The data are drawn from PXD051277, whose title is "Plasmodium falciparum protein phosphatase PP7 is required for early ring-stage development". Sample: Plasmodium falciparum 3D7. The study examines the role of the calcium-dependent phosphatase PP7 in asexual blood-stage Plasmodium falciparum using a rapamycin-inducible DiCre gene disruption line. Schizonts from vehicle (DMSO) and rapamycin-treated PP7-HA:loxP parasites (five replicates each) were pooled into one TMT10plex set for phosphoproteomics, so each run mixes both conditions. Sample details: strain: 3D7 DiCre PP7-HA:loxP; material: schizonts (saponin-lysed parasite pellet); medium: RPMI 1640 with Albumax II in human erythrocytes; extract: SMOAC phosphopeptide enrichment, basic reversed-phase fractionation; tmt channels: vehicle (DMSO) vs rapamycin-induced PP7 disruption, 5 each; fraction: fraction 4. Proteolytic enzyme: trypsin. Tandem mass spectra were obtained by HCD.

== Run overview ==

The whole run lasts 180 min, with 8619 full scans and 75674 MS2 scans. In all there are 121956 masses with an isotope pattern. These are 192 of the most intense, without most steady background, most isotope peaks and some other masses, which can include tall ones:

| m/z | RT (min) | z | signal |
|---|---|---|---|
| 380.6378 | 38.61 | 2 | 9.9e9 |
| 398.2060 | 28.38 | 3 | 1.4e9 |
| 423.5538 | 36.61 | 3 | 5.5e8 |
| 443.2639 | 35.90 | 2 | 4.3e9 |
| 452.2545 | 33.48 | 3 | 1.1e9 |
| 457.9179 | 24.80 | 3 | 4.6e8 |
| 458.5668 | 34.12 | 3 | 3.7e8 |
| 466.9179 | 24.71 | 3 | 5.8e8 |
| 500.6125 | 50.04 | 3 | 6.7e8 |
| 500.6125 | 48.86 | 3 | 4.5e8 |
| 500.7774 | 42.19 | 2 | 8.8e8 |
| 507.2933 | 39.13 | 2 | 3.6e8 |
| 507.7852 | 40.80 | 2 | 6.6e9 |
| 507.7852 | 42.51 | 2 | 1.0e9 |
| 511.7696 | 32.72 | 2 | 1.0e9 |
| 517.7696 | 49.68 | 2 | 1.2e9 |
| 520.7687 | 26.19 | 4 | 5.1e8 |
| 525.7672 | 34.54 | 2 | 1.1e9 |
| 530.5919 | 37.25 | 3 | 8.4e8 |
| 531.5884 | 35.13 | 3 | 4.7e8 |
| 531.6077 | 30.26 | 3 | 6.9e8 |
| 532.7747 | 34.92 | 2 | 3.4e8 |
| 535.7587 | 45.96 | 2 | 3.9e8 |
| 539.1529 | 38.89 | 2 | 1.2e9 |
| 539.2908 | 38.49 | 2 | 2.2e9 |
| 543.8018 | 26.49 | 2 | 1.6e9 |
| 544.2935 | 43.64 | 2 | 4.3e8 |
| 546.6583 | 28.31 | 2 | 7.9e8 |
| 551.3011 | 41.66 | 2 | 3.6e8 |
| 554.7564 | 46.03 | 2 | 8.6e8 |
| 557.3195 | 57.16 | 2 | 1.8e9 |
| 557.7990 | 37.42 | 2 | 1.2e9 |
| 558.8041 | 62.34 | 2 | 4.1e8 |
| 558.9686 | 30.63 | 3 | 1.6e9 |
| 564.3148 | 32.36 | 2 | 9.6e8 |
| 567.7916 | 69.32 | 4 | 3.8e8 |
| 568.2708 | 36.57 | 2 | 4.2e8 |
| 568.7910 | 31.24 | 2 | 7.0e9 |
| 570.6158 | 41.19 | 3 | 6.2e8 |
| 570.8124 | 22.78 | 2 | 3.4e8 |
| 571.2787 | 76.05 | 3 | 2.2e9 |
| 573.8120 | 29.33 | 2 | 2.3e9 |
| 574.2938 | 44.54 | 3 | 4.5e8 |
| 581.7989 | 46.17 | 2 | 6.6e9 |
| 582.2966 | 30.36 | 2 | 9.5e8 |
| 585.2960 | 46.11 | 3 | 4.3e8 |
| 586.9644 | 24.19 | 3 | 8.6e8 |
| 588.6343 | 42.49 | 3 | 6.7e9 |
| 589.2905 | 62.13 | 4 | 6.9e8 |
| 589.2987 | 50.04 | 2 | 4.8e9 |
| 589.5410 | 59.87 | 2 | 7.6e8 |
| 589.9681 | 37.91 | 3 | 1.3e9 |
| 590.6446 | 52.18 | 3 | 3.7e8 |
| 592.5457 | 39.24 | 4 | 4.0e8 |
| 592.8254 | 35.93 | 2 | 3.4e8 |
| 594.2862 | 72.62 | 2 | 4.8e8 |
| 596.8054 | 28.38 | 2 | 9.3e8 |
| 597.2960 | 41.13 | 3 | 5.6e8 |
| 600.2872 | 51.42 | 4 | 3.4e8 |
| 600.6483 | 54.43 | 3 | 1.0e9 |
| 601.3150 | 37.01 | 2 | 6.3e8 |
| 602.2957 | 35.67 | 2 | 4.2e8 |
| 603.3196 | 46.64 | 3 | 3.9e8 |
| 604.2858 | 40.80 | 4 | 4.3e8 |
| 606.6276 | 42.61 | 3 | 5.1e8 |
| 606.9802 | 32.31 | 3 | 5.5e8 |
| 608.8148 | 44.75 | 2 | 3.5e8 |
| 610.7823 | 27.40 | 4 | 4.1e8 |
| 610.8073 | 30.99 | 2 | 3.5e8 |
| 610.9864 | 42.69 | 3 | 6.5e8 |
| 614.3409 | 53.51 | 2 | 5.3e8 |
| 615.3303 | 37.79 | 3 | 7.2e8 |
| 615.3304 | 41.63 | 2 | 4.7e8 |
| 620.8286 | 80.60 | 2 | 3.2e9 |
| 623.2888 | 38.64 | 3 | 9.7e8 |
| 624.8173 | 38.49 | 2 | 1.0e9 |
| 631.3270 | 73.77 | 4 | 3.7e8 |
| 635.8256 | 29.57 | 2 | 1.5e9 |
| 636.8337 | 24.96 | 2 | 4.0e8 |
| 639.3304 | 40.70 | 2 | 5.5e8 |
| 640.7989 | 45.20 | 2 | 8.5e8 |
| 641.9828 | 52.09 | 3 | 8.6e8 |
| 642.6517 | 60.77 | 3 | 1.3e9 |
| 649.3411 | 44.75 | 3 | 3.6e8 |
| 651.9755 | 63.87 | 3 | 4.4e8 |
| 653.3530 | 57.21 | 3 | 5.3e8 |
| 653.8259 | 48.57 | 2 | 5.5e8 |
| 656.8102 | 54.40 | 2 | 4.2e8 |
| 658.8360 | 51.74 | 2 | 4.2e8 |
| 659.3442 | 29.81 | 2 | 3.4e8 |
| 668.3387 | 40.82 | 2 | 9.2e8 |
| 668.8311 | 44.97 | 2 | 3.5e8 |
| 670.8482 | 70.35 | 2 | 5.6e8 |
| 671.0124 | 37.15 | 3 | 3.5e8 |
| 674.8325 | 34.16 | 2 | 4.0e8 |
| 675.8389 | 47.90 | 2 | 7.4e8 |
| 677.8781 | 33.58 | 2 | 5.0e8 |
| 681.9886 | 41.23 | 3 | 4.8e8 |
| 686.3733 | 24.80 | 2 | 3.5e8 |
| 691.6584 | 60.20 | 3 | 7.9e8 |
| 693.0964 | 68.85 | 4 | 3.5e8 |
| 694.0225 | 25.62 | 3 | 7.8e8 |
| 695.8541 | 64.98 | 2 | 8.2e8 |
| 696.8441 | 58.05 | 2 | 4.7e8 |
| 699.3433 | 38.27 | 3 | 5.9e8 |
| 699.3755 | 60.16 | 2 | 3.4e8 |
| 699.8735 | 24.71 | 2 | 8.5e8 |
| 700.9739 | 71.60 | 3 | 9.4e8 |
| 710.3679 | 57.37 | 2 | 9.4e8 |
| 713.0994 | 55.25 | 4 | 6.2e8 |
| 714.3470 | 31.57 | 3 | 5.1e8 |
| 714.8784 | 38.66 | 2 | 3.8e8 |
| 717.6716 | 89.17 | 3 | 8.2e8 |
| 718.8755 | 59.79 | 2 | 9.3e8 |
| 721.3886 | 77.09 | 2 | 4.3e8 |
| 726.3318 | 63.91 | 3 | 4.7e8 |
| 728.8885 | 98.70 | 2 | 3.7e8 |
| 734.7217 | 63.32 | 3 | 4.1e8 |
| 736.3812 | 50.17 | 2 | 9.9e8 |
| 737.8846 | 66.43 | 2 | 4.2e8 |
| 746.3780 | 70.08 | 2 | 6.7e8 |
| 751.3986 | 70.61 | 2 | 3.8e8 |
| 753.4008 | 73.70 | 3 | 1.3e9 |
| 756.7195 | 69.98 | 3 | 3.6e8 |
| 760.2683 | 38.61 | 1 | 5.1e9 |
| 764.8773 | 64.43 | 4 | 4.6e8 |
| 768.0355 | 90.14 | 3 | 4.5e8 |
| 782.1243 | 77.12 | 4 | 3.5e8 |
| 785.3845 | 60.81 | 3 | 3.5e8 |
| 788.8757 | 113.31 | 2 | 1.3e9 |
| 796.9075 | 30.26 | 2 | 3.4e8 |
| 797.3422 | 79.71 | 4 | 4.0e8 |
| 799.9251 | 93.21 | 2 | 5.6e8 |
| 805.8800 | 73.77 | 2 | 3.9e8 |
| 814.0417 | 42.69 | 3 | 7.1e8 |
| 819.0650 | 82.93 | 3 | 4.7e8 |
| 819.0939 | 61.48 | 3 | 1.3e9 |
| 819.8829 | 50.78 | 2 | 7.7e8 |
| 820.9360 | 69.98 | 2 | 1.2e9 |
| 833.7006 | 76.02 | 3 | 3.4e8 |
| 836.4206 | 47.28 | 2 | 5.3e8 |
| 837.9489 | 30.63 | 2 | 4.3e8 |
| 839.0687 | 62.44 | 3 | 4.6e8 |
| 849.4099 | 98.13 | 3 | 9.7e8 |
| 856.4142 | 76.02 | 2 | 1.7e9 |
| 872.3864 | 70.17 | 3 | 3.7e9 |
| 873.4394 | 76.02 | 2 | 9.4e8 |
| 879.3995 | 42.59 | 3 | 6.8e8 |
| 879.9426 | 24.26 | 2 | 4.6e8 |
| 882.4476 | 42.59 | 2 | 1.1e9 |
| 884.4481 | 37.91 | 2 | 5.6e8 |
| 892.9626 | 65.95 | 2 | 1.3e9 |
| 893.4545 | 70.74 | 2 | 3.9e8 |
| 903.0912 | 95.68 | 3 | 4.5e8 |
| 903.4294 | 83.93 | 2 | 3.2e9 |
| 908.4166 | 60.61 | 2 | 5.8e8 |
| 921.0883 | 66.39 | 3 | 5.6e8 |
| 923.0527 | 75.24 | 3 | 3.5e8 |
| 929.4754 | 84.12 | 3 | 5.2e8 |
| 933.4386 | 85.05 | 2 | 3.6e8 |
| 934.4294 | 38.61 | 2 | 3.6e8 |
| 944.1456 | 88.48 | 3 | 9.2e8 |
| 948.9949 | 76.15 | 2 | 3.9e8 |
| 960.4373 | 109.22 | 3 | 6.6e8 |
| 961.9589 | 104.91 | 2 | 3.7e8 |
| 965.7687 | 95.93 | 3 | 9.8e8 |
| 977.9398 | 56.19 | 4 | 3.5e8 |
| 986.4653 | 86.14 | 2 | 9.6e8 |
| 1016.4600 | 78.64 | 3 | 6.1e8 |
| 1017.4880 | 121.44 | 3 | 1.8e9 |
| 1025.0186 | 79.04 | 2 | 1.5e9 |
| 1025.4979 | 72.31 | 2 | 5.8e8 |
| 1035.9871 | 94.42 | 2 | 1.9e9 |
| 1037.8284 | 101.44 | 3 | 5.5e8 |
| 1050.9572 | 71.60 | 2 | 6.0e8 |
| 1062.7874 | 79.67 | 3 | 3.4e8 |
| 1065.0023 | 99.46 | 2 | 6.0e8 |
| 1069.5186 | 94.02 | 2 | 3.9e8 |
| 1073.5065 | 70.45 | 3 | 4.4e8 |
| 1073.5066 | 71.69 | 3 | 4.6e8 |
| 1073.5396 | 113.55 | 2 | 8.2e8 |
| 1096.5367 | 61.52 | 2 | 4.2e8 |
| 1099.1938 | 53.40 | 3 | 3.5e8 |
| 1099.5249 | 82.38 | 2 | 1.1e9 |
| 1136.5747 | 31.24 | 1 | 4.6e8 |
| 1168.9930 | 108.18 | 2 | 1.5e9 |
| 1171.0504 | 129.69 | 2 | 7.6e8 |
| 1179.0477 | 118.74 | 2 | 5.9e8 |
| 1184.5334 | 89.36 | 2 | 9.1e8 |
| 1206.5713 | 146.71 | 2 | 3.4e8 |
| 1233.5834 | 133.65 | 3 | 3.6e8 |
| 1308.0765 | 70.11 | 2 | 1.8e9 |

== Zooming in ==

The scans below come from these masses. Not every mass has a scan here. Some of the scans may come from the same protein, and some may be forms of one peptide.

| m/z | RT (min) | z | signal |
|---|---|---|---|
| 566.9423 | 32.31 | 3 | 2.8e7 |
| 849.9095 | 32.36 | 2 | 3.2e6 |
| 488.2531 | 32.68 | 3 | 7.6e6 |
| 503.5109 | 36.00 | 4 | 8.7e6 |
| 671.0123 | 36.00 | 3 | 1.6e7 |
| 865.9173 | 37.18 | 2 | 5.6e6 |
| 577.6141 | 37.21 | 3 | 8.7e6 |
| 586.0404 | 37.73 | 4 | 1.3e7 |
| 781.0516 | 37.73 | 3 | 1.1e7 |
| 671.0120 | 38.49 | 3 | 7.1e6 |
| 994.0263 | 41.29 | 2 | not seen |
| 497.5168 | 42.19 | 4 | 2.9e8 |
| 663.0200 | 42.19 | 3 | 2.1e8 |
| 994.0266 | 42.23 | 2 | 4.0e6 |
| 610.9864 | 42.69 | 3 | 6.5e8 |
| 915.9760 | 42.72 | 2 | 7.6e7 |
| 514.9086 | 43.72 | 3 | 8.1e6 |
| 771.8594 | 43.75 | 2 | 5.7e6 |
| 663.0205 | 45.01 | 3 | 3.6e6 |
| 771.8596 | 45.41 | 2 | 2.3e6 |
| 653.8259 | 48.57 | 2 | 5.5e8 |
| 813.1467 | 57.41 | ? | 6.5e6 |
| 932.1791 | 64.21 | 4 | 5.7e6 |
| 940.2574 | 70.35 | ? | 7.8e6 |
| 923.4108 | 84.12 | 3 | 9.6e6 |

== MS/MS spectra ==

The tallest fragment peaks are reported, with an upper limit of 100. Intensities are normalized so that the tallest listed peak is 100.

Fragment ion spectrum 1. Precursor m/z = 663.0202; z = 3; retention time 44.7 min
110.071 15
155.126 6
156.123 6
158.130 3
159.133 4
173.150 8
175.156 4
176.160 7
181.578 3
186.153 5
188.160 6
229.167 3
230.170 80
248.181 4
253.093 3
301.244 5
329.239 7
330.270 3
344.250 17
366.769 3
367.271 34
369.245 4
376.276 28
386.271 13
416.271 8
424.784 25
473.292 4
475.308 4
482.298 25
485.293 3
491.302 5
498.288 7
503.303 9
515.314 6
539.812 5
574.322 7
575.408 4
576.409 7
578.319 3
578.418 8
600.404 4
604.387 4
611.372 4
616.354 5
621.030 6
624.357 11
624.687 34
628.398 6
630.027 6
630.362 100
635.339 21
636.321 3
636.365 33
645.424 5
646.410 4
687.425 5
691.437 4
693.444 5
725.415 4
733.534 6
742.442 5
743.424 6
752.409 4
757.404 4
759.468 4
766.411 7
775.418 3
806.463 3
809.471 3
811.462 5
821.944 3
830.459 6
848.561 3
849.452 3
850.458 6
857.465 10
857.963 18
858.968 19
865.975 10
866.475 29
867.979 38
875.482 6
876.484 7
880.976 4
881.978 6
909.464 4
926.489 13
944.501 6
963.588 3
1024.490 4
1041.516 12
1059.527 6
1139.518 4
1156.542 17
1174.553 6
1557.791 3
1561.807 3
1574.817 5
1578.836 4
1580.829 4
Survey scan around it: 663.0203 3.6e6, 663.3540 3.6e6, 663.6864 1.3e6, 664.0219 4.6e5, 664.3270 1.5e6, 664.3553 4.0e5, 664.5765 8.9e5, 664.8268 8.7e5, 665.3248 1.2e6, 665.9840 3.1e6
Identified fragments: precursor-H3PO4+++ 630.362; cleaved tag 230.170; y2++ 367.271; y1 376.276; y4++ 482.298; y3++ 424.784; b8-H3PO4 1156.542; b1 386.271; b6-H3PO4 926.489; b7-H3PO4 1041.516; y3-NH3++ 416.271; y6-H3PO4++ 574.322; b2-NH3 498.288; b2 515.314; b3 628.398; y2 733.534; y5++ 539.812; b4 742.442; b5-H3PO4 811.462; y4-H2O++ 473.292; y9-H3PO4++ 752.409; b4-NH3 725.415; a3 600.404; b9-H3PO4++ 757.404; b3-NH3 611.372; y4 963.588; y3 848.561
Best match: [TMT6plex]-RELNS[Phospho]DDDK[TMT6plex]K[TMT6plex]
Reliability: 99%
Other contenders: none close
Protein: Serine/arginine-rich splicing factor 4 (PF3D7_1022400, Q8IJI0)

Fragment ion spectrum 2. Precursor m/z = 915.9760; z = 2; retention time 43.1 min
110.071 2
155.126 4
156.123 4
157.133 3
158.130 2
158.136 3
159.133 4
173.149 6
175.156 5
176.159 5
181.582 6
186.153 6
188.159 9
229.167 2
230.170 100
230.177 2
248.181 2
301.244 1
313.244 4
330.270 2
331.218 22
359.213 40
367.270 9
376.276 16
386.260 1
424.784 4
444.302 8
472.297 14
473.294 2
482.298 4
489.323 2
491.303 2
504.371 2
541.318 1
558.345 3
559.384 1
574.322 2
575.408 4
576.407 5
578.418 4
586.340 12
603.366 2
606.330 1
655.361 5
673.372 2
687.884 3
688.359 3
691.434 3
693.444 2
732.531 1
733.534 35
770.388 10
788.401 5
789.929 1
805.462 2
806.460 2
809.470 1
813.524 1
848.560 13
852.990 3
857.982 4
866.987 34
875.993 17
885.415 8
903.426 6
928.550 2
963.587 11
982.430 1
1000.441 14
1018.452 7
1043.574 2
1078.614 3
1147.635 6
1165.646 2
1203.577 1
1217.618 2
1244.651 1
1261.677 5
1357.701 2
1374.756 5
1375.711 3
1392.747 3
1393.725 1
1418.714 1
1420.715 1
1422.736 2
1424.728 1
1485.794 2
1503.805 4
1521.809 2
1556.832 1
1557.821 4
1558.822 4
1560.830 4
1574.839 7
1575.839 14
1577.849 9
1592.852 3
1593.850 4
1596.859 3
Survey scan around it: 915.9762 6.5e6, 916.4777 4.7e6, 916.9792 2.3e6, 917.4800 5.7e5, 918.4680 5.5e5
Compared with scan 1, this peptide measures about 156.10 Da lighter. Recurring here: scan 1's y1, y2, y3, y4 and y4++. Shifted by that mass: scan 1's b2 to 359.213 (b1 here), b3 to 472.297 (b2 here), b4 to 586.340 (b3 here).
Identified fragments: cleaved tag 230.170; b1 359.213; y2 733.534; precursor-H3PO4++ 866.987; a1 331.218; y1 376.276; b2 472.297; b7-H3PO4 1000.441; y3 848.560; b3 586.340; y4 963.587; b5-H3PO4 770.388; b6-H3PO4 885.415; a2 444.302; y6-H3PO4 1147.635; y8-H3PO4 1374.756; y7-H3PO4 1261.677; b4-H3PO4 655.361; y4++ 482.298; y5 1078.614; a3 558.345; y8-H3PO4++ 687.884; y6-H3PO4++ 574.322; y4-H2O++ 473.294; b8-H3PO4 1357.701
Best match: [TMT6plex]-ELNS[Phospho]DDDK[TMT6plex]K[TMT6plex]
Reliability: 99%
Other contenders: none close
Protein: Serine/arginine-rich splicing factor 4 (PF3D7_1022400, Q8IJI0)

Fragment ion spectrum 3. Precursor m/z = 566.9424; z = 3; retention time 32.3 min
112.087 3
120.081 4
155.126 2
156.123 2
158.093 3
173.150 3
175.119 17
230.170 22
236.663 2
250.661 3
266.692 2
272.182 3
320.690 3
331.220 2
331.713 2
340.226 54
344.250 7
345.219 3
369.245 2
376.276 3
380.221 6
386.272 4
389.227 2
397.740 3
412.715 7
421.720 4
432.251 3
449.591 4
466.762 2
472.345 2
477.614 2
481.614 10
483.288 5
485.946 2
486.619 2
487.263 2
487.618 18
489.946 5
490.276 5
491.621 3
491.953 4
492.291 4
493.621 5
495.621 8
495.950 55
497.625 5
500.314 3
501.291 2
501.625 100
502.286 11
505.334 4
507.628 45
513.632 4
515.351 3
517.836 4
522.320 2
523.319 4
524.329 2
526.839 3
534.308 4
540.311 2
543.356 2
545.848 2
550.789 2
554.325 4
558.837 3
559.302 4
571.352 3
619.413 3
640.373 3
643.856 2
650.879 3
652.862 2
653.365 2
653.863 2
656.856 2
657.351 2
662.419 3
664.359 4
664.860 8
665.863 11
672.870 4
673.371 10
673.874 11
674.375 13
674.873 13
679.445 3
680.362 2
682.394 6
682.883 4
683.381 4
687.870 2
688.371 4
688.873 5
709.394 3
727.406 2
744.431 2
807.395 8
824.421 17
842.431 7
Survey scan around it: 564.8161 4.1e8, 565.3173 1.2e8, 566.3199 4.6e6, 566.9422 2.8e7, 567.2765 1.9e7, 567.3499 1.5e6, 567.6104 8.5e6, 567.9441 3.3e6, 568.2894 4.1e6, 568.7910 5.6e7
Identified fragments: y3++ 340.226; cleaved tag 230.170; y1 175.119; b2-NH3 483.288; b1 386.272; b3-NH3 554.325; F immonium 120.081; y2-NH3 515.351; y5-H3PO4++ 432.251; y4++ 397.740; b4-H3PO4++ 320.690; b4-H3PO4 640.373; y3-NH3 662.419; y1-NH3 158.093; R-NH3 immonium 112.087; b2++ 250.661; y3 679.445; b3 571.352; b2 500.314; a3 543.356; y2++ 266.692; y3-NH3++ 331.713; y4-NH3++ 389.227
Best match: [TMT6plex]-RNAS[Phospho]S[Phospho]DFK[TMT6plex]R
Reliability: 99%
Other contenders: none close
Protein: Serine/arginine-rich splicing factor 4 (PF3D7_1022400, Q8IJI0)

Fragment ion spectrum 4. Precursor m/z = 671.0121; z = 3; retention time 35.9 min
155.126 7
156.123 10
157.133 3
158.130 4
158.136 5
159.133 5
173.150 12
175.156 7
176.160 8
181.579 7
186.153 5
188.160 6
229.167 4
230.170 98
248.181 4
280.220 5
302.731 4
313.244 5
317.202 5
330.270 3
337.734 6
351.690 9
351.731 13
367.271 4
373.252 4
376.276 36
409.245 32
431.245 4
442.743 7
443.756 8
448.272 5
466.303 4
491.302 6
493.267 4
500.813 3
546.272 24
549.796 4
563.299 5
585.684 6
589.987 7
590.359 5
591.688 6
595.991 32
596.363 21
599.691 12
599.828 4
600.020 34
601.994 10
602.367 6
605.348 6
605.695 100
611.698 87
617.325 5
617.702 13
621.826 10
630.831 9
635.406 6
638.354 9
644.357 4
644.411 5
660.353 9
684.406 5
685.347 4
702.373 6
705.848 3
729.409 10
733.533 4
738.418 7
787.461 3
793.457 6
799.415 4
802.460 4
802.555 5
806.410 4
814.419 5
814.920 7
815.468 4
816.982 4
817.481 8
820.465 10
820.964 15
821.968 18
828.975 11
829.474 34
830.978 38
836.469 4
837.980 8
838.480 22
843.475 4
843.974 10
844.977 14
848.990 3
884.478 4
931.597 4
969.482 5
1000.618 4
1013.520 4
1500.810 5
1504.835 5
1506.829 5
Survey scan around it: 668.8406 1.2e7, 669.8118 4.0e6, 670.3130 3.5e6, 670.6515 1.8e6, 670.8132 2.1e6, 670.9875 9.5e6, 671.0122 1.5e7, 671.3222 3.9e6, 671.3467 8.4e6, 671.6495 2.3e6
Identified fragments: cleaved tag 230.170; y1 376.276; b3 546.272; b4++ 351.690; precursor-H3PO4+++ 638.354; b6-H3PO4++ 442.743; b4 702.373; y3-H3PO4 802.555; b1 317.202; b7-H3PO4 1013.520; b6-H3PO4 884.478; y2 733.533; y4-H3PO4++ 466.303; b2 431.245; y2++ 367.271; b4-NH3 685.347; y5-H3PO4++ 549.796; y4-H3PO4 931.597
Best match: [TMT6plex]-SNDRLS[Phospho]ES[Phospho]K[TMT6plex]K[TMT6plex]
Reliability: 90%
Other contenders: none close
Protein: Serine/arginine-rich splicing factor 4 (PF3D7_1022400, Q8IJI0)

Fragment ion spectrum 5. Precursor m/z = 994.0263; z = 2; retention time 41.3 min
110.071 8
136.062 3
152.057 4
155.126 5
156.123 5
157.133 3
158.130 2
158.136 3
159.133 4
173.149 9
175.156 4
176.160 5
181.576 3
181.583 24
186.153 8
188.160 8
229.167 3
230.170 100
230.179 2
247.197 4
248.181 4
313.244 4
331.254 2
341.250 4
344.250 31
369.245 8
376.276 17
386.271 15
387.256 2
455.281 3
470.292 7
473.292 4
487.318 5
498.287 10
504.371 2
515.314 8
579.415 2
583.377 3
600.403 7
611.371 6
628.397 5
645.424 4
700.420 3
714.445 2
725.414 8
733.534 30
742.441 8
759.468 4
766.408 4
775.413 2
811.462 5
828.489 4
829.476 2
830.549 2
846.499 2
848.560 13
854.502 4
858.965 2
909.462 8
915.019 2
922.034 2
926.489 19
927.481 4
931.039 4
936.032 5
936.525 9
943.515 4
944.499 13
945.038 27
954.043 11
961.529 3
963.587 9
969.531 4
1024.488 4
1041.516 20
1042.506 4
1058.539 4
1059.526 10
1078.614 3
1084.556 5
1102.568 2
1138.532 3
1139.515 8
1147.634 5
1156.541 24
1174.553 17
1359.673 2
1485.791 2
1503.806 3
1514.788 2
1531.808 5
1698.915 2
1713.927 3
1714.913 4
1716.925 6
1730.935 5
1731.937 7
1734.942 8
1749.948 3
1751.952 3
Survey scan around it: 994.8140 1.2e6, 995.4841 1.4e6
The same neutral mass as scan 1, at another charge, but 3 min earlier. Shared peaks include scan 1's b1, b2, b3, b4, y1, y2, y3 and y4.
Identified fragments: cleaved tag 230.170; y2 733.534; precursor-H3PO4++ 945.038; b8-H3PO4 1156.541; b7-H3PO4 1041.516; b6-H3PO4 926.489; y1 376.276; b1 386.271; y3 848.560; b2-NH3 498.287; y4 963.587; b2 515.314; b4-NH3 725.414; b4 742.441; a3 600.403; b3-NH3 611.371; b5-H3PO4 811.462; b3 628.397; y6-H3PO4 1147.634; a2 487.318; y9-H3PO4 1503.806; y5 1078.614; a4 714.445; y3-H2O 830.549
Best match: [TMT6plex]-RELNS[Phospho]DDDK[TMT6plex]K[TMT6plex]
Reliability: 99%
Other contenders: none close
Protein: Serine/arginine-rich splicing factor 4 (PF3D7_1022400, Q8IJI0)

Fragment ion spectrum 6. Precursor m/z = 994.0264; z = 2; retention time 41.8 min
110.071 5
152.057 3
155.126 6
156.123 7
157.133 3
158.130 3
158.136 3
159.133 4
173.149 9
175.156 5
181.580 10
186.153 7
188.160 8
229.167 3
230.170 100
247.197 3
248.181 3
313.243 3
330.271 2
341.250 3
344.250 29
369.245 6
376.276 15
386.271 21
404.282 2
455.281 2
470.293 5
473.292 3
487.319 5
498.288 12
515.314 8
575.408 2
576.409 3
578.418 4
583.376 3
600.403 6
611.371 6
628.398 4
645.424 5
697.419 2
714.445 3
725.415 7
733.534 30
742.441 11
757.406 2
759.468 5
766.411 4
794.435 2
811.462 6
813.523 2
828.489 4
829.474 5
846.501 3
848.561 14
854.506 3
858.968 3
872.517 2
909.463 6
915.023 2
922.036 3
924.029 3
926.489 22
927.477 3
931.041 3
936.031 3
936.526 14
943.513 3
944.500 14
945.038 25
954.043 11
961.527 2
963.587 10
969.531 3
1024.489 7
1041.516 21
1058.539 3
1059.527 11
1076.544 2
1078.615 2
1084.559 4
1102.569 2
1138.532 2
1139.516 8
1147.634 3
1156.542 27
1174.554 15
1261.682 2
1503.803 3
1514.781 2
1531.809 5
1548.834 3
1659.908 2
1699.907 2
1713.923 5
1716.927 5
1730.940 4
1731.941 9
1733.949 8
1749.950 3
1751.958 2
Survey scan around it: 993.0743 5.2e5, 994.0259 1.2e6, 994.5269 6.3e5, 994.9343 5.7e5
Same precursor as scan 5. The peaks in common include scan 5's b2, b3, b4, y1, y2, y3, y4 and y5.
Identified fragments: cleaved tag 230.170; y2 733.534; b8-H3PO4 1156.542; precursor-H3PO4++ 945.038; b6-H3PO4 926.489; b1 386.271; b7-H3PO4 1041.516; y1 376.276; y3 848.561; b2-NH3 498.288; b4 742.441; y4 963.587; b2 515.314; b4-NH3 725.415; b3-NH3 611.371; b5-H3PO4 811.462; a3 600.403; a2 487.319; b3 628.398; y6-H3PO4 1147.634; a4 714.445; y9-H3PO4 1503.803; y7-H3PO4 1261.682; b9-H3PO4++ 757.406; y5 1078.615
Best match: [TMT6plex]-RELNS[Phospho]DDDK[TMT6plex]K[TMT6plex]
Reliability: 99%
Other contenders: none close
Protein: Serine/arginine-rich splicing factor 4 (PF3D7_1022400, Q8IJI0)

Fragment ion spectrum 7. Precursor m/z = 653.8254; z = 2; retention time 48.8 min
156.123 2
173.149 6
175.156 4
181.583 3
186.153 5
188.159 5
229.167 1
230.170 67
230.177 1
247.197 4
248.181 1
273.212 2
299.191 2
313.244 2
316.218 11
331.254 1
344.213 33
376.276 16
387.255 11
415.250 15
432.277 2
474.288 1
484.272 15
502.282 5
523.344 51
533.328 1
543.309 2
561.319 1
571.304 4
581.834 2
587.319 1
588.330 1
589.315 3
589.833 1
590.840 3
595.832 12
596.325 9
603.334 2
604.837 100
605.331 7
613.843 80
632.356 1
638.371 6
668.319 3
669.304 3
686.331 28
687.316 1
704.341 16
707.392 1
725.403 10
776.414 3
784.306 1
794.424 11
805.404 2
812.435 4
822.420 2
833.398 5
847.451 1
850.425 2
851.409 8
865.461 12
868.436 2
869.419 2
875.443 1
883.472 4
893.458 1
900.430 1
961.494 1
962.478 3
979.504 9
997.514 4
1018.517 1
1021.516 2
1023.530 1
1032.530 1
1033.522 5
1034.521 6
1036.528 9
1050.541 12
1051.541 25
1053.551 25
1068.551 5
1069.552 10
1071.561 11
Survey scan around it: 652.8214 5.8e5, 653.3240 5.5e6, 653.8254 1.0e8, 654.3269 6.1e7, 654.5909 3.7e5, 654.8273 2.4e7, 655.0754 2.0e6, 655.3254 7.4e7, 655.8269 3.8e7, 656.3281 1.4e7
Identified fragments: precursor-H3PO4++ 604.837; cleaved tag 230.170; y2 523.344; b1 344.213; b5-H3PO4 686.331; y1 376.276; b3-H3PO4 484.272; b2 415.250; y6-H3PO4 865.461; a2 387.255; a1 316.218; y5-H3PO4 794.424; y4 725.403; y3 638.371; b6-H3PO4 833.398; b4-H3PO4 571.304; b5 784.306; y4-H2O 707.392
Best match: [TMT6plex]-NAS[Phospho]SDFK[TMT6plex]
Reliability: 80%
Other contenders: [TMT6plex]-NASS[Phospho]DFK[TMT6plex], probability 20%
Same sequence; the site is what is uncertain.
Protein: Serine/arginine-rich splicing factor 4 (PF3D7_1022400, Q8IJI0)

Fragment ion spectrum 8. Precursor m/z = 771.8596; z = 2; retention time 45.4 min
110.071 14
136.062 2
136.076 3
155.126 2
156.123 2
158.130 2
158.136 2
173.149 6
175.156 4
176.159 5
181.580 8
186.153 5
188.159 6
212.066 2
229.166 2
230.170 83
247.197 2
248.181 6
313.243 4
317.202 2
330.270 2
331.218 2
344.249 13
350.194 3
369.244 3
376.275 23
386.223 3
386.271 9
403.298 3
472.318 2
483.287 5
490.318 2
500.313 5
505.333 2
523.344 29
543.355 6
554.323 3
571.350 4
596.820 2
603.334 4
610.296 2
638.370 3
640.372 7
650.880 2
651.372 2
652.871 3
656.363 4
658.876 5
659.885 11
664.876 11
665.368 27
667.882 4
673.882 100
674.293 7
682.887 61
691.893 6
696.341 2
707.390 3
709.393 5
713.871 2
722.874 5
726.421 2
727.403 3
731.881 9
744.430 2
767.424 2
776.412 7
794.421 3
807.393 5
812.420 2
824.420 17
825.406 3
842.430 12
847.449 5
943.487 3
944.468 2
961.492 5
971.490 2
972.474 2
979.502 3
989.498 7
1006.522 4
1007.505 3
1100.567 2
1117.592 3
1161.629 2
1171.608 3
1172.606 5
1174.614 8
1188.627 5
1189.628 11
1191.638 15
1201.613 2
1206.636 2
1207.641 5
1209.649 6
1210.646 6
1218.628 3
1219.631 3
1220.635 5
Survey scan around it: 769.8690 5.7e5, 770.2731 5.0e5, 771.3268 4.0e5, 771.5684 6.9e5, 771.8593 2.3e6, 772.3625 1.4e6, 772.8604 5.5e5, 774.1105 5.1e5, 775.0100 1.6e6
Compared with scan 3, this peptide measures about 156.10 Da lighter. The peaks in common include scan 3's b1, b2 and b3. Moved by the same mass: scan 3's y3 to 523.344 (y2 here).
Identified fragments: cleaved tag 230.170; y2 523.344; y1 376.275; b1 386.271; b4-H3PO4 640.372; a3 543.355; b2-NH3 483.287; precursor-H3PO4++ 722.874; b2 500.313; b3 571.350; y3 638.370; y4-H3PO4 707.390; b3-NH3 554.323; a2 472.318; y2-H2O 505.333
Best match: [TMT6plex]-RNAS[Phospho]S[Phospho]DFK[TMT6plex]
Reliability: 90%
Other contenders: none close
Protein: Serine/arginine-rich splicing factor 4 (PF3D7_1022400, Q8IJI0)

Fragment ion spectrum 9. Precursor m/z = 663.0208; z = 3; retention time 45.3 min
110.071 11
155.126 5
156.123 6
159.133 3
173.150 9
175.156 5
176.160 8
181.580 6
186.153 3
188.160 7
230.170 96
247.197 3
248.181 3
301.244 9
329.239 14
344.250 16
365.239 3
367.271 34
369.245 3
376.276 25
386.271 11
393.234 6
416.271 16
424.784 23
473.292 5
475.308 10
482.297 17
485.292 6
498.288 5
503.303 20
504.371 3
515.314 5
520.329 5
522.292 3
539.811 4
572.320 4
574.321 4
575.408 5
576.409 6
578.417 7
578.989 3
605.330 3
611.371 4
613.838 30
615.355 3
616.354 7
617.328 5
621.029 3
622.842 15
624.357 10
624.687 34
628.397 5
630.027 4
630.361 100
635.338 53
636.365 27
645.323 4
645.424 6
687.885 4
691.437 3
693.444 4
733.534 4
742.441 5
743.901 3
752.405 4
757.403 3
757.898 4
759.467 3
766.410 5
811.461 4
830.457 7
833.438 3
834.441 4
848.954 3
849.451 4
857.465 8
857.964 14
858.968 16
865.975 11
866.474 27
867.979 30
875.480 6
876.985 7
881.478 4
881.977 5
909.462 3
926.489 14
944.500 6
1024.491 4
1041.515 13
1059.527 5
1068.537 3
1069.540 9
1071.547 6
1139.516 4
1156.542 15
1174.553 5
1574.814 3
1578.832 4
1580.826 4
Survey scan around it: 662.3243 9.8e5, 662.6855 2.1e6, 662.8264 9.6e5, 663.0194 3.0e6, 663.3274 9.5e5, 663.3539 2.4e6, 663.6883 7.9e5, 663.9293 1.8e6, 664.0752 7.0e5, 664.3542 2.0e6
The same precursor as scan 1. The peaks in common include that scan's b3, b4, y1, y2, y2++, y3++, y4++ and y5++.
Identified fragments: precursor-H3PO4+++ 630.361; cleaved tag 230.170; y2++ 367.271; y1 376.276; y3++ 424.784; y4++ 482.297; y3-NH3++ 416.271; b8-H3PO4 1156.542; b6-H3PO4 926.489; b7-H3PO4 1041.515; b1 386.271; b2-NH3 498.288; y4-H2O++ 473.292; b3 628.397; b4 742.441; b2 515.314; y9-H3PO4++ 752.405; y5++ 539.811; b5-H3PO4 811.461; y2 733.534; b3-NH3 611.371; b9-H3PO4++ isotope 757.898; y8-H3PO4++ 687.885; y6-H3PO4++ 574.321; b9-H3PO4++ 757.403
Best match: [TMT6plex]-RELNS[Phospho]DDDK[TMT6plex]K[TMT6plex]
Reliability: 99%
Other contenders: none close
Protein: Serine/arginine-rich splicing factor 4 (PF3D7_1022400, Q8IJI0)

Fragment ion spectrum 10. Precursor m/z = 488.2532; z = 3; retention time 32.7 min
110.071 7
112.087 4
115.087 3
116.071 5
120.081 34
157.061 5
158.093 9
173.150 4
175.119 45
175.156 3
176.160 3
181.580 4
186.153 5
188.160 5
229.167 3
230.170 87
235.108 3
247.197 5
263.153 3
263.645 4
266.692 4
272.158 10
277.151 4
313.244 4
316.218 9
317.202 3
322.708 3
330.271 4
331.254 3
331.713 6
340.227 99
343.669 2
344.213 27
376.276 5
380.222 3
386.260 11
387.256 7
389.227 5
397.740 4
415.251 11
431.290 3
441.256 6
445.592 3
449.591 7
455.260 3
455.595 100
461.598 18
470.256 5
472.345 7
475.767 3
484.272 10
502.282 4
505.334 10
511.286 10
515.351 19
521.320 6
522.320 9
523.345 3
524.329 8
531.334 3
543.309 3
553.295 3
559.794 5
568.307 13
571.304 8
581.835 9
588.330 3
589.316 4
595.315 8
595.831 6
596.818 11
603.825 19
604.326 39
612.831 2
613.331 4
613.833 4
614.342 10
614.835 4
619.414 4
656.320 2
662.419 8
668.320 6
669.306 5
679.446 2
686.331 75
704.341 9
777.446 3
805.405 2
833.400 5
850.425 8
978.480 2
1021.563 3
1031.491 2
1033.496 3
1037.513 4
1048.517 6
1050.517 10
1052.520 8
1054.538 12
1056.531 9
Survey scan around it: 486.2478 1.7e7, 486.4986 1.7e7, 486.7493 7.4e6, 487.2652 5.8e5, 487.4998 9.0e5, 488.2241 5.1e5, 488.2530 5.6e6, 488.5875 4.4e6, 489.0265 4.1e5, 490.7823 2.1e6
Relative to scan 3, this peptide measures about 236.07 Da lighter. Recurring here: scan 3's y1, y2++, y3, y3++ and y4++.
Identified fragments: precursor-H3PO4+++ 455.595; y3++ 340.227; cleaved tag 230.170; b5-H3PO4 686.331; y1 175.119; F immonium 120.081; b1 344.213; y2-NH3 515.351; b2 415.251; FK[TMT6plex] internal 505.334; y7-H3PO4++ 511.286; b3-H3PO4 484.272; a1 316.218; y1-NH3 158.093; b4-H3PO4 571.304; y3-NH3 662.419; a2 387.256; y3-NH3++ 331.713; b7-H3PO4++ 595.831; y5++ 441.256; y4-NH3++ 389.227; b6-H3PO4 833.400; R-NH3 immonium 112.087; y2++ 266.692; y4++ 397.740; y7-H3PO4 1021.563; y4-NH3 777.446; y6-H3PO4++ 475.767; y3 679.446
Best match: [TMT6plex]-NAS[Phospho]SDFK[TMT6plex]R
Reliability: 50%
Other contenders: [TMT6plex]-NASS[Phospho]DFK[TMT6plex]R, probability 45%
Same sequence; the site is what is uncertain.
Protein: Serine/arginine-rich splicing factor 4 (PF3D7_1022400, Q8IJI0)

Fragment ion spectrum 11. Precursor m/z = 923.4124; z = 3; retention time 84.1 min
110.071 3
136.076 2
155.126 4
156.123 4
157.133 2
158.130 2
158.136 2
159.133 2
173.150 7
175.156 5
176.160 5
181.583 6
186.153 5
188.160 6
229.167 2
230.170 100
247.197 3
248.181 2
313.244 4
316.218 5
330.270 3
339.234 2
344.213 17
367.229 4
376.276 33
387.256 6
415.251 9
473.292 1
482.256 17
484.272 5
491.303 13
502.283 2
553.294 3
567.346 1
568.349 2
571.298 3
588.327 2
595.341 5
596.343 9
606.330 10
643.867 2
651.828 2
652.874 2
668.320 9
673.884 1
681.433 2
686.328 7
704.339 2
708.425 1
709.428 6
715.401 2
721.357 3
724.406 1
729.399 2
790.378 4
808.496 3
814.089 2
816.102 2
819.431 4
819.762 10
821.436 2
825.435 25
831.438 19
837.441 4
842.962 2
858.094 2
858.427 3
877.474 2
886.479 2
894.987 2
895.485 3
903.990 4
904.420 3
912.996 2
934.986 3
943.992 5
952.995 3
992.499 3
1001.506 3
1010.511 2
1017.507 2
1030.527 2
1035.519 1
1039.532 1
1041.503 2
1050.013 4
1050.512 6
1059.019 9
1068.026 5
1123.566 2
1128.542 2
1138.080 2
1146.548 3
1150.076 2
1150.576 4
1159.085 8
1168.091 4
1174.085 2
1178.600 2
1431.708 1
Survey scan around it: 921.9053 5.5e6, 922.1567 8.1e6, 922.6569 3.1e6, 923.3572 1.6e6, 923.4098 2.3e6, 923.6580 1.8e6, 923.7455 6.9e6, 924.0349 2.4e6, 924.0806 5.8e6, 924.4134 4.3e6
Identified fragments: nothing assigned
Best match: unassigned

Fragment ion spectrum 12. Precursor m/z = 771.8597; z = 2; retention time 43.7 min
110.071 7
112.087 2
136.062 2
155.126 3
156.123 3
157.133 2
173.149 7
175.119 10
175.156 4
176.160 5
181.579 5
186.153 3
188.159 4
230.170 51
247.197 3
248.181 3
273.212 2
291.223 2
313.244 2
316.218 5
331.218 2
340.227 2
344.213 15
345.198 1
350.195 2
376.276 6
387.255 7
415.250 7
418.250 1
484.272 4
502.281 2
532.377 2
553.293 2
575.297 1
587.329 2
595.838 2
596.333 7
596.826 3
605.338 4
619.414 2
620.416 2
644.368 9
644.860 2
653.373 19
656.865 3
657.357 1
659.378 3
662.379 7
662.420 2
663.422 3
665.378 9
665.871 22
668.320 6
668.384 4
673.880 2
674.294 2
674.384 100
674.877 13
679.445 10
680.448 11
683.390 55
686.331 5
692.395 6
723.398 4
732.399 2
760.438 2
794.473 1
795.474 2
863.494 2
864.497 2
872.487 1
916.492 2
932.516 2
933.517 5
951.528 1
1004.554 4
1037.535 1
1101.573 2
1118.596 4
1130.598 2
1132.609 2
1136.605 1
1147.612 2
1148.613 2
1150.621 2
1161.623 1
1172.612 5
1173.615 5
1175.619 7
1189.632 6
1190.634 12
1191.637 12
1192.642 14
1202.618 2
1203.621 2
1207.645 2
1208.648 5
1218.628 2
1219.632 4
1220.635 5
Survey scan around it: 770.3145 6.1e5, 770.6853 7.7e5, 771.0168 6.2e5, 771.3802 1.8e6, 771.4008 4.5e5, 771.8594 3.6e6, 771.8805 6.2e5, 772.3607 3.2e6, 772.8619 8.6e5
Compared with scan 3, this peptide measures about 156.10 Da lighter. Recurring here: that scan's y1 and y3. Shifted by that mass: that scan's b2 to 344.213 (b1 here), b3 to 415.250 (b2 here).
Identified fragments: cleaved tag 230.170; b1 344.213; y1 175.119; y3 679.445; a2 387.255; b2 415.250; a1 316.218; b3-H3PO4 484.272; y2 532.377; R-NH3 immonium 112.087; y3-NH3 662.420; y5-H3PO4 863.494; y4 794.473
Best match: [TMT6plex]-NAS[Phospho]S[Phospho]DFK[TMT6plex]R
Reliability: 90%
Other contenders: none close
Protein: Serine/arginine-rich splicing factor 4 (PF3D7_1022400, Q8IJI0)

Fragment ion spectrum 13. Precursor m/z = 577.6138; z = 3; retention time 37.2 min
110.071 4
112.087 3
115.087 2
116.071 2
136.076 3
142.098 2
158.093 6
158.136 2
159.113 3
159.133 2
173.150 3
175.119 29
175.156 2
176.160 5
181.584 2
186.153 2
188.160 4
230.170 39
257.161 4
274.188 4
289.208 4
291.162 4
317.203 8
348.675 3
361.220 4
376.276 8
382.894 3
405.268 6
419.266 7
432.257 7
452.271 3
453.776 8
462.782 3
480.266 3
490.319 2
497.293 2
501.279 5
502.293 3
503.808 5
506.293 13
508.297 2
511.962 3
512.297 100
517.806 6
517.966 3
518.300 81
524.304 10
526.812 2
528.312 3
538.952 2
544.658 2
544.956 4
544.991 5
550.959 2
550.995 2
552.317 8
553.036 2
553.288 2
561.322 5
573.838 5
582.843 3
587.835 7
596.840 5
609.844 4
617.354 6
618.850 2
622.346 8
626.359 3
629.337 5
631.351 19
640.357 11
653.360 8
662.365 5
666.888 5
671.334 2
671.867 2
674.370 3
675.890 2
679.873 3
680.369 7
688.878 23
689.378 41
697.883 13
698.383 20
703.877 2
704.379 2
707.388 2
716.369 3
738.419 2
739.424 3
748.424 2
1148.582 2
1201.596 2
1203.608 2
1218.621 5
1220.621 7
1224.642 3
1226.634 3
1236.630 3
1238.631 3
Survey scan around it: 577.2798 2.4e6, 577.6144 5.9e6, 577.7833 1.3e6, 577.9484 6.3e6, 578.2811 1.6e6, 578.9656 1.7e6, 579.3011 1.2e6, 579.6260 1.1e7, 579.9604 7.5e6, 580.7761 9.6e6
Identified fragments: cleaved tag 230.170; y1 175.119; b1 317.203; b4-H3PO4++ 453.776; b3++ 419.266; y4 432.257; b5-H3PO4++ 517.806; y1-NH3 158.093; y5-H3PO4 501.279; y6-H3PO4 629.337; precursor-H3PO4+++ 544.956; y3 361.220; y2 274.188; a1 289.208; y2-NH3 257.161; b2 480.266; a2 452.271; Y immonium 136.076; R-NH3 immonium 112.087; b6-H3PO4 1201.596
Best match: [TMT6plex]-SYK[TMT6plex]S[Phospho]QS[Phospho]ASVR
Reliability: 95%
Other contenders: none close
Protein: Serine/arginine-rich splicing factor 4 (PF3D7_1022400, Q8IJI0)

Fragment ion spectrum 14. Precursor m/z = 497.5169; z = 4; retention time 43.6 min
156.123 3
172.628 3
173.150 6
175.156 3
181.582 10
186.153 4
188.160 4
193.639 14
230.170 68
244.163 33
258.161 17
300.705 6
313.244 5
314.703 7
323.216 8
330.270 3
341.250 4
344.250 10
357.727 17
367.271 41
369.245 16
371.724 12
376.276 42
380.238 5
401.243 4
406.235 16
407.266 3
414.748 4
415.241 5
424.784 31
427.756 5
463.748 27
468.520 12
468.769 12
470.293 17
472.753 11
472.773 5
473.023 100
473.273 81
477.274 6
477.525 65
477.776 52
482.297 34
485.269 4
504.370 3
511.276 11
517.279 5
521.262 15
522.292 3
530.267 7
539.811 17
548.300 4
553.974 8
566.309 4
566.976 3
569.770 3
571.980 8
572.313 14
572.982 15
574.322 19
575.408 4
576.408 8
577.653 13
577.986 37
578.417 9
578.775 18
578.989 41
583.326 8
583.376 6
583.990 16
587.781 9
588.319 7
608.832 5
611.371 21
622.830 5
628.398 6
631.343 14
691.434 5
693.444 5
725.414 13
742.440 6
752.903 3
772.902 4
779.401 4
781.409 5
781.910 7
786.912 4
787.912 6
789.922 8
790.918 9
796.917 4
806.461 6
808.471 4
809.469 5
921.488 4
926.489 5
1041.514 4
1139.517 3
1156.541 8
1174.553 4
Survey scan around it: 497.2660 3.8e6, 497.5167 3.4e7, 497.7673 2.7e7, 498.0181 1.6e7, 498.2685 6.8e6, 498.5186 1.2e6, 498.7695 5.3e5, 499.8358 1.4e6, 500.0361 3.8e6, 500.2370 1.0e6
Same neutral mass as scan 6, in a different charge state, but 2 min later. The peaks in common include that scan's b3, b4 and y1.
Identified fragments: precursor-H3PO4++++ 473.023; precursor-H3PO4++++ isotope 473.273; cleaved tag 230.170; y1 376.276; y2++ 367.271; y4++ 482.297; y3++ 424.784; b6-H3PO4++ 463.748; b3-NH3 611.371; y6-H3PO4++ 574.322; b8-H3PO4++ 578.775; y5++ 539.811; b2++ 258.161; b5-H3PO4++ 406.235; b7-H3PO4++ 521.262; b1++ 193.639; y7-H3PO4++ 631.343; b4-NH3 725.414; b4++ 371.724; b8-H3PO4 1156.541; DDK[TMT6plex] internal 588.319; b3++ 314.703; b3 628.398; b4 742.440; b6-H3PO4 926.489; b7-H3PO4 1041.514
Best match: [TMT6plex]-RELNS[Phospho]DDDK[TMT6plex]K[TMT6plex]
Reliability: 99%
Other contenders: none close
Protein: Serine/arginine-rich splicing factor 4 (PF3D7_1022400, Q8IJI0)

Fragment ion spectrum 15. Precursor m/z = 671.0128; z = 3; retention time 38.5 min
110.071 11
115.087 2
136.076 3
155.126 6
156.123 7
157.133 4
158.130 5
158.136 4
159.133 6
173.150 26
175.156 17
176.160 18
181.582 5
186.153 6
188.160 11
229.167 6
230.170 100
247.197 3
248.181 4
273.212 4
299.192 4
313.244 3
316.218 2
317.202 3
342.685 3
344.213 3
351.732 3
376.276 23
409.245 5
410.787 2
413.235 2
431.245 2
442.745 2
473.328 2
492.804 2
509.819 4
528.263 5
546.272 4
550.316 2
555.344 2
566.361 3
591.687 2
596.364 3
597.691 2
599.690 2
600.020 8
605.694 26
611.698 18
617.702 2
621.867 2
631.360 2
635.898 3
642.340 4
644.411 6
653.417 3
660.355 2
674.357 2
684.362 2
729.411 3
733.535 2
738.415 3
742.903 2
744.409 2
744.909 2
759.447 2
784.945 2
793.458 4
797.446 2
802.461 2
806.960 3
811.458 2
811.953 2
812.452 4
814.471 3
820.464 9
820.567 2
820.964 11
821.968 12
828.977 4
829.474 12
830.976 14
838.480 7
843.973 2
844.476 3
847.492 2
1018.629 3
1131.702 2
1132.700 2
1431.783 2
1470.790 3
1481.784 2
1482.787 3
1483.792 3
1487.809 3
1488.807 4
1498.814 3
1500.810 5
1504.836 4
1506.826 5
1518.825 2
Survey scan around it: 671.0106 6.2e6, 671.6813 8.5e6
Identified fragments: cleaved tag 230.170; y1 376.276; y7-H3PO4++ 644.411; b3-H3PO4 528.263; y8 1500.810; y5-H3PO4++ 509.819; y5-H3PO4 1018.629; y8-NH3 1483.792; y6-H3PO4++ 566.361; b4-H3PO4++ 342.685; y3++ 410.787; y3 820.567; y2 733.535; b2-H3PO4 413.235; b4-H3PO4 684.362; b5-H3PO4 797.446
Best match: [TMT6plex]-S[Phospho]NDRLS[Phospho]ESK[TMT6plex]K[TMT6plex]
Reliability: 85%
Other contenders: another sequence or form, probability 15%
Protein: Serine/arginine-rich splicing factor 4 (PF3D7_1022400, Q8IJI0)

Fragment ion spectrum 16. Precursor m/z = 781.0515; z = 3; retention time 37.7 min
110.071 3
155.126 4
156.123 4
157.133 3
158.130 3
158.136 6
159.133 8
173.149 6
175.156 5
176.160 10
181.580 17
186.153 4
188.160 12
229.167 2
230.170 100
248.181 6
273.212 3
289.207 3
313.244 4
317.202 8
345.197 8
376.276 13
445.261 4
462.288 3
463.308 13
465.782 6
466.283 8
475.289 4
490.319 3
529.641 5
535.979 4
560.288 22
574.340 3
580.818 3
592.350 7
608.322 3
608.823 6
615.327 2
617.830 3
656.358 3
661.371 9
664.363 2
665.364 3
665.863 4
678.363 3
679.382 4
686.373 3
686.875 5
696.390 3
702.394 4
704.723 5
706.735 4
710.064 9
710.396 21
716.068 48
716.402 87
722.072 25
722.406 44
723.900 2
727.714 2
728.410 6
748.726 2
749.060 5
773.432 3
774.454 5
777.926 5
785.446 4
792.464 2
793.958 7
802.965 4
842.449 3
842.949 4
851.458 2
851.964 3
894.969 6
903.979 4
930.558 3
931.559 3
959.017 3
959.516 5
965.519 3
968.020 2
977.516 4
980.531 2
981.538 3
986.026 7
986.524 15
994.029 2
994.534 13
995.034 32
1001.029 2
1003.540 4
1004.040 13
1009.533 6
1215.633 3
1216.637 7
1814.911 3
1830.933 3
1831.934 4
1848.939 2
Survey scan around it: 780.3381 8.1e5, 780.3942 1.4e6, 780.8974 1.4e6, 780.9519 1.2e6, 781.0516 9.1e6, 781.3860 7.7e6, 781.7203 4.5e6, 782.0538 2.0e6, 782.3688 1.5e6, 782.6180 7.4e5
Identified fragments: cleaved tag 230.170; b3 560.288; y1 376.276; y2 463.308; y4-H3PO4 661.371; b1 317.202; y3 592.350; y6-H3PO4++ 465.782; y5-H3PO4 774.454; b8-H3PO4++ isotope 686.875; b2 445.261; y10-H3PO4++ isotope 842.949; b7-H3PO4 1215.633; a1 289.207; y3-H2O 574.340; b7-H3PO4++ 608.322; b8-H3PO4++ 686.373; y10-H3PO4++ 842.449; y6-H3PO4 930.558
Best match: [TMT6plex]-SQDK[TMT6plex]S[Phospho]NDRLS[Phospho]ESK[TMT6plex]
Reliability: 90%
Other contenders: none close
Protein: Serine/arginine-rich splicing factor 4 (PF3D7_1022400, Q8IJI0)

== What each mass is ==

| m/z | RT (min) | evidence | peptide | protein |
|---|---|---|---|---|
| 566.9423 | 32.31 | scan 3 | [TMT6plex]-RNAS[Phospho]S[Phospho]DFK[TMT6plex]R | Serine/arginine-rich splicing factor 4 (Q8IJI0) |
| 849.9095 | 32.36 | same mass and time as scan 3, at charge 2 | [TMT6plex]-RNAS[Phospho]S[Phospho]DFK[TMT6plex]R | Serine/arginine-rich splicing factor 4 (Q8IJI0) |
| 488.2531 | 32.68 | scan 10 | [TMT6plex]-NAS[Phospho]SDFK[TMT6plex]R (site uncertain) | Serine/arginine-rich splicing factor 4 (Q8IJI0) |
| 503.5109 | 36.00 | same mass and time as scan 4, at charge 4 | [TMT6plex]-SNDRLS[Phospho]ES[Phospho]K[TMT6plex]K[TMT6plex] | Serine/arginine-rich splicing factor 4 (Q8IJI0) |
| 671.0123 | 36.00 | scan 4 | [TMT6plex]-SNDRLS[Phospho]ES[Phospho]K[TMT6plex]K[TMT6plex] | Serine/arginine-rich splicing factor 4 (Q8IJI0) |
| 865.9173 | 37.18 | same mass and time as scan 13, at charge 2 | [TMT6plex]-SYK[TMT6plex]S[Phospho]QS[Phospho]ASVR | Serine/arginine-rich splicing factor 4 (Q8IJI0) |
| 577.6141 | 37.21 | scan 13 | [TMT6plex]-SYK[TMT6plex]S[Phospho]QS[Phospho]ASVR | Serine/arginine-rich splicing factor 4 (Q8IJI0) |
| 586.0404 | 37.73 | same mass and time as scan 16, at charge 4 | [TMT6plex]-SQDK[TMT6plex]S[Phospho]NDRLS[Phospho]ESK[TMT6plex] | Serine/arginine-rich splicing factor 4 (Q8IJI0) |
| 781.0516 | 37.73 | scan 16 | [TMT6plex]-SQDK[TMT6plex]S[Phospho]NDRLS[Phospho]ESK[TMT6plex] | Serine/arginine-rich splicing factor 4 (Q8IJI0) |
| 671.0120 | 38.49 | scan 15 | [TMT6plex]-S[Phospho]NDRLS[Phospho]ESK[TMT6plex]K[TMT6plex] | Serine/arginine-rich splicing factor 4 (Q8IJI0) |
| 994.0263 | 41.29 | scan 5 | [TMT6plex]-RELNS[Phospho]DDDK[TMT6plex]K[TMT6plex] | Serine/arginine-rich splicing factor 4 (Q8IJI0) |
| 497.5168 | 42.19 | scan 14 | [TMT6plex]-RELNS[Phospho]DDDK[TMT6plex]K[TMT6plex] | Serine/arginine-rich splicing factor 4 (Q8IJI0) |
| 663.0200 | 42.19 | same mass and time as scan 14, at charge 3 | [TMT6plex]-RELNS[Phospho]DDDK[TMT6plex]K[TMT6plex] | Serine/arginine-rich splicing factor 4 (Q8IJI0) |
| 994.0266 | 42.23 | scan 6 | [TMT6plex]-RELNS[Phospho]DDDK[TMT6plex]K[TMT6plex] | Serine/arginine-rich splicing factor 4 (Q8IJI0) |
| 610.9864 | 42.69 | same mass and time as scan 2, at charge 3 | [TMT6plex]-ELNS[Phospho]DDDK[TMT6plex]K[TMT6plex] | Serine/arginine-rich splicing factor 4 (Q8IJI0) |
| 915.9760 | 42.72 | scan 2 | [TMT6plex]-ELNS[Phospho]DDDK[TMT6plex]K[TMT6plex] | Serine/arginine-rich splicing factor 4 (Q8IJI0) |
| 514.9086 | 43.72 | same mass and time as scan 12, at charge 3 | [TMT6plex]-NAS[Phospho]S[Phospho]DFK[TMT6plex]R | Serine/arginine-rich splicing factor 4 (Q8IJI0) |
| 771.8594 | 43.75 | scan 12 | [TMT6plex]-NAS[Phospho]S[Phospho]DFK[TMT6plex]R | Serine/arginine-rich splicing factor 4 (Q8IJI0) |
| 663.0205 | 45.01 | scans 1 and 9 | [TMT6plex]-RELNS[Phospho]DDDK[TMT6plex]K[TMT6plex] | Serine/arginine-rich splicing factor 4 (Q8IJI0) |
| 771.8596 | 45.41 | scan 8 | [TMT6plex]-RNAS[Phospho]S[Phospho]DFK[TMT6plex] | Serine/arginine-rich splicing factor 4 (Q8IJI0) |
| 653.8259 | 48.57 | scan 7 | [TMT6plex]-NAS[Phospho]SDFK[TMT6plex] (site uncertain) | Serine/arginine-rich splicing factor 4 (Q8IJI0) |
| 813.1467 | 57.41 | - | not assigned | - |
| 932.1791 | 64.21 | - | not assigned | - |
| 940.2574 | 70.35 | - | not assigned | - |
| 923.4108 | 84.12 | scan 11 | not assigned | - |

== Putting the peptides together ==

- Scans 1, 2, 3, 4, 5, 6, 7, 8, 9, 10, 12, 13, 14, 15 and 16: 9 peptides of Serine/arginine-rich splicing factor 4 (PF3D7_1022400, Q8IJI0). These scans cover residues 365-382 and 406-429 of its 538 residues.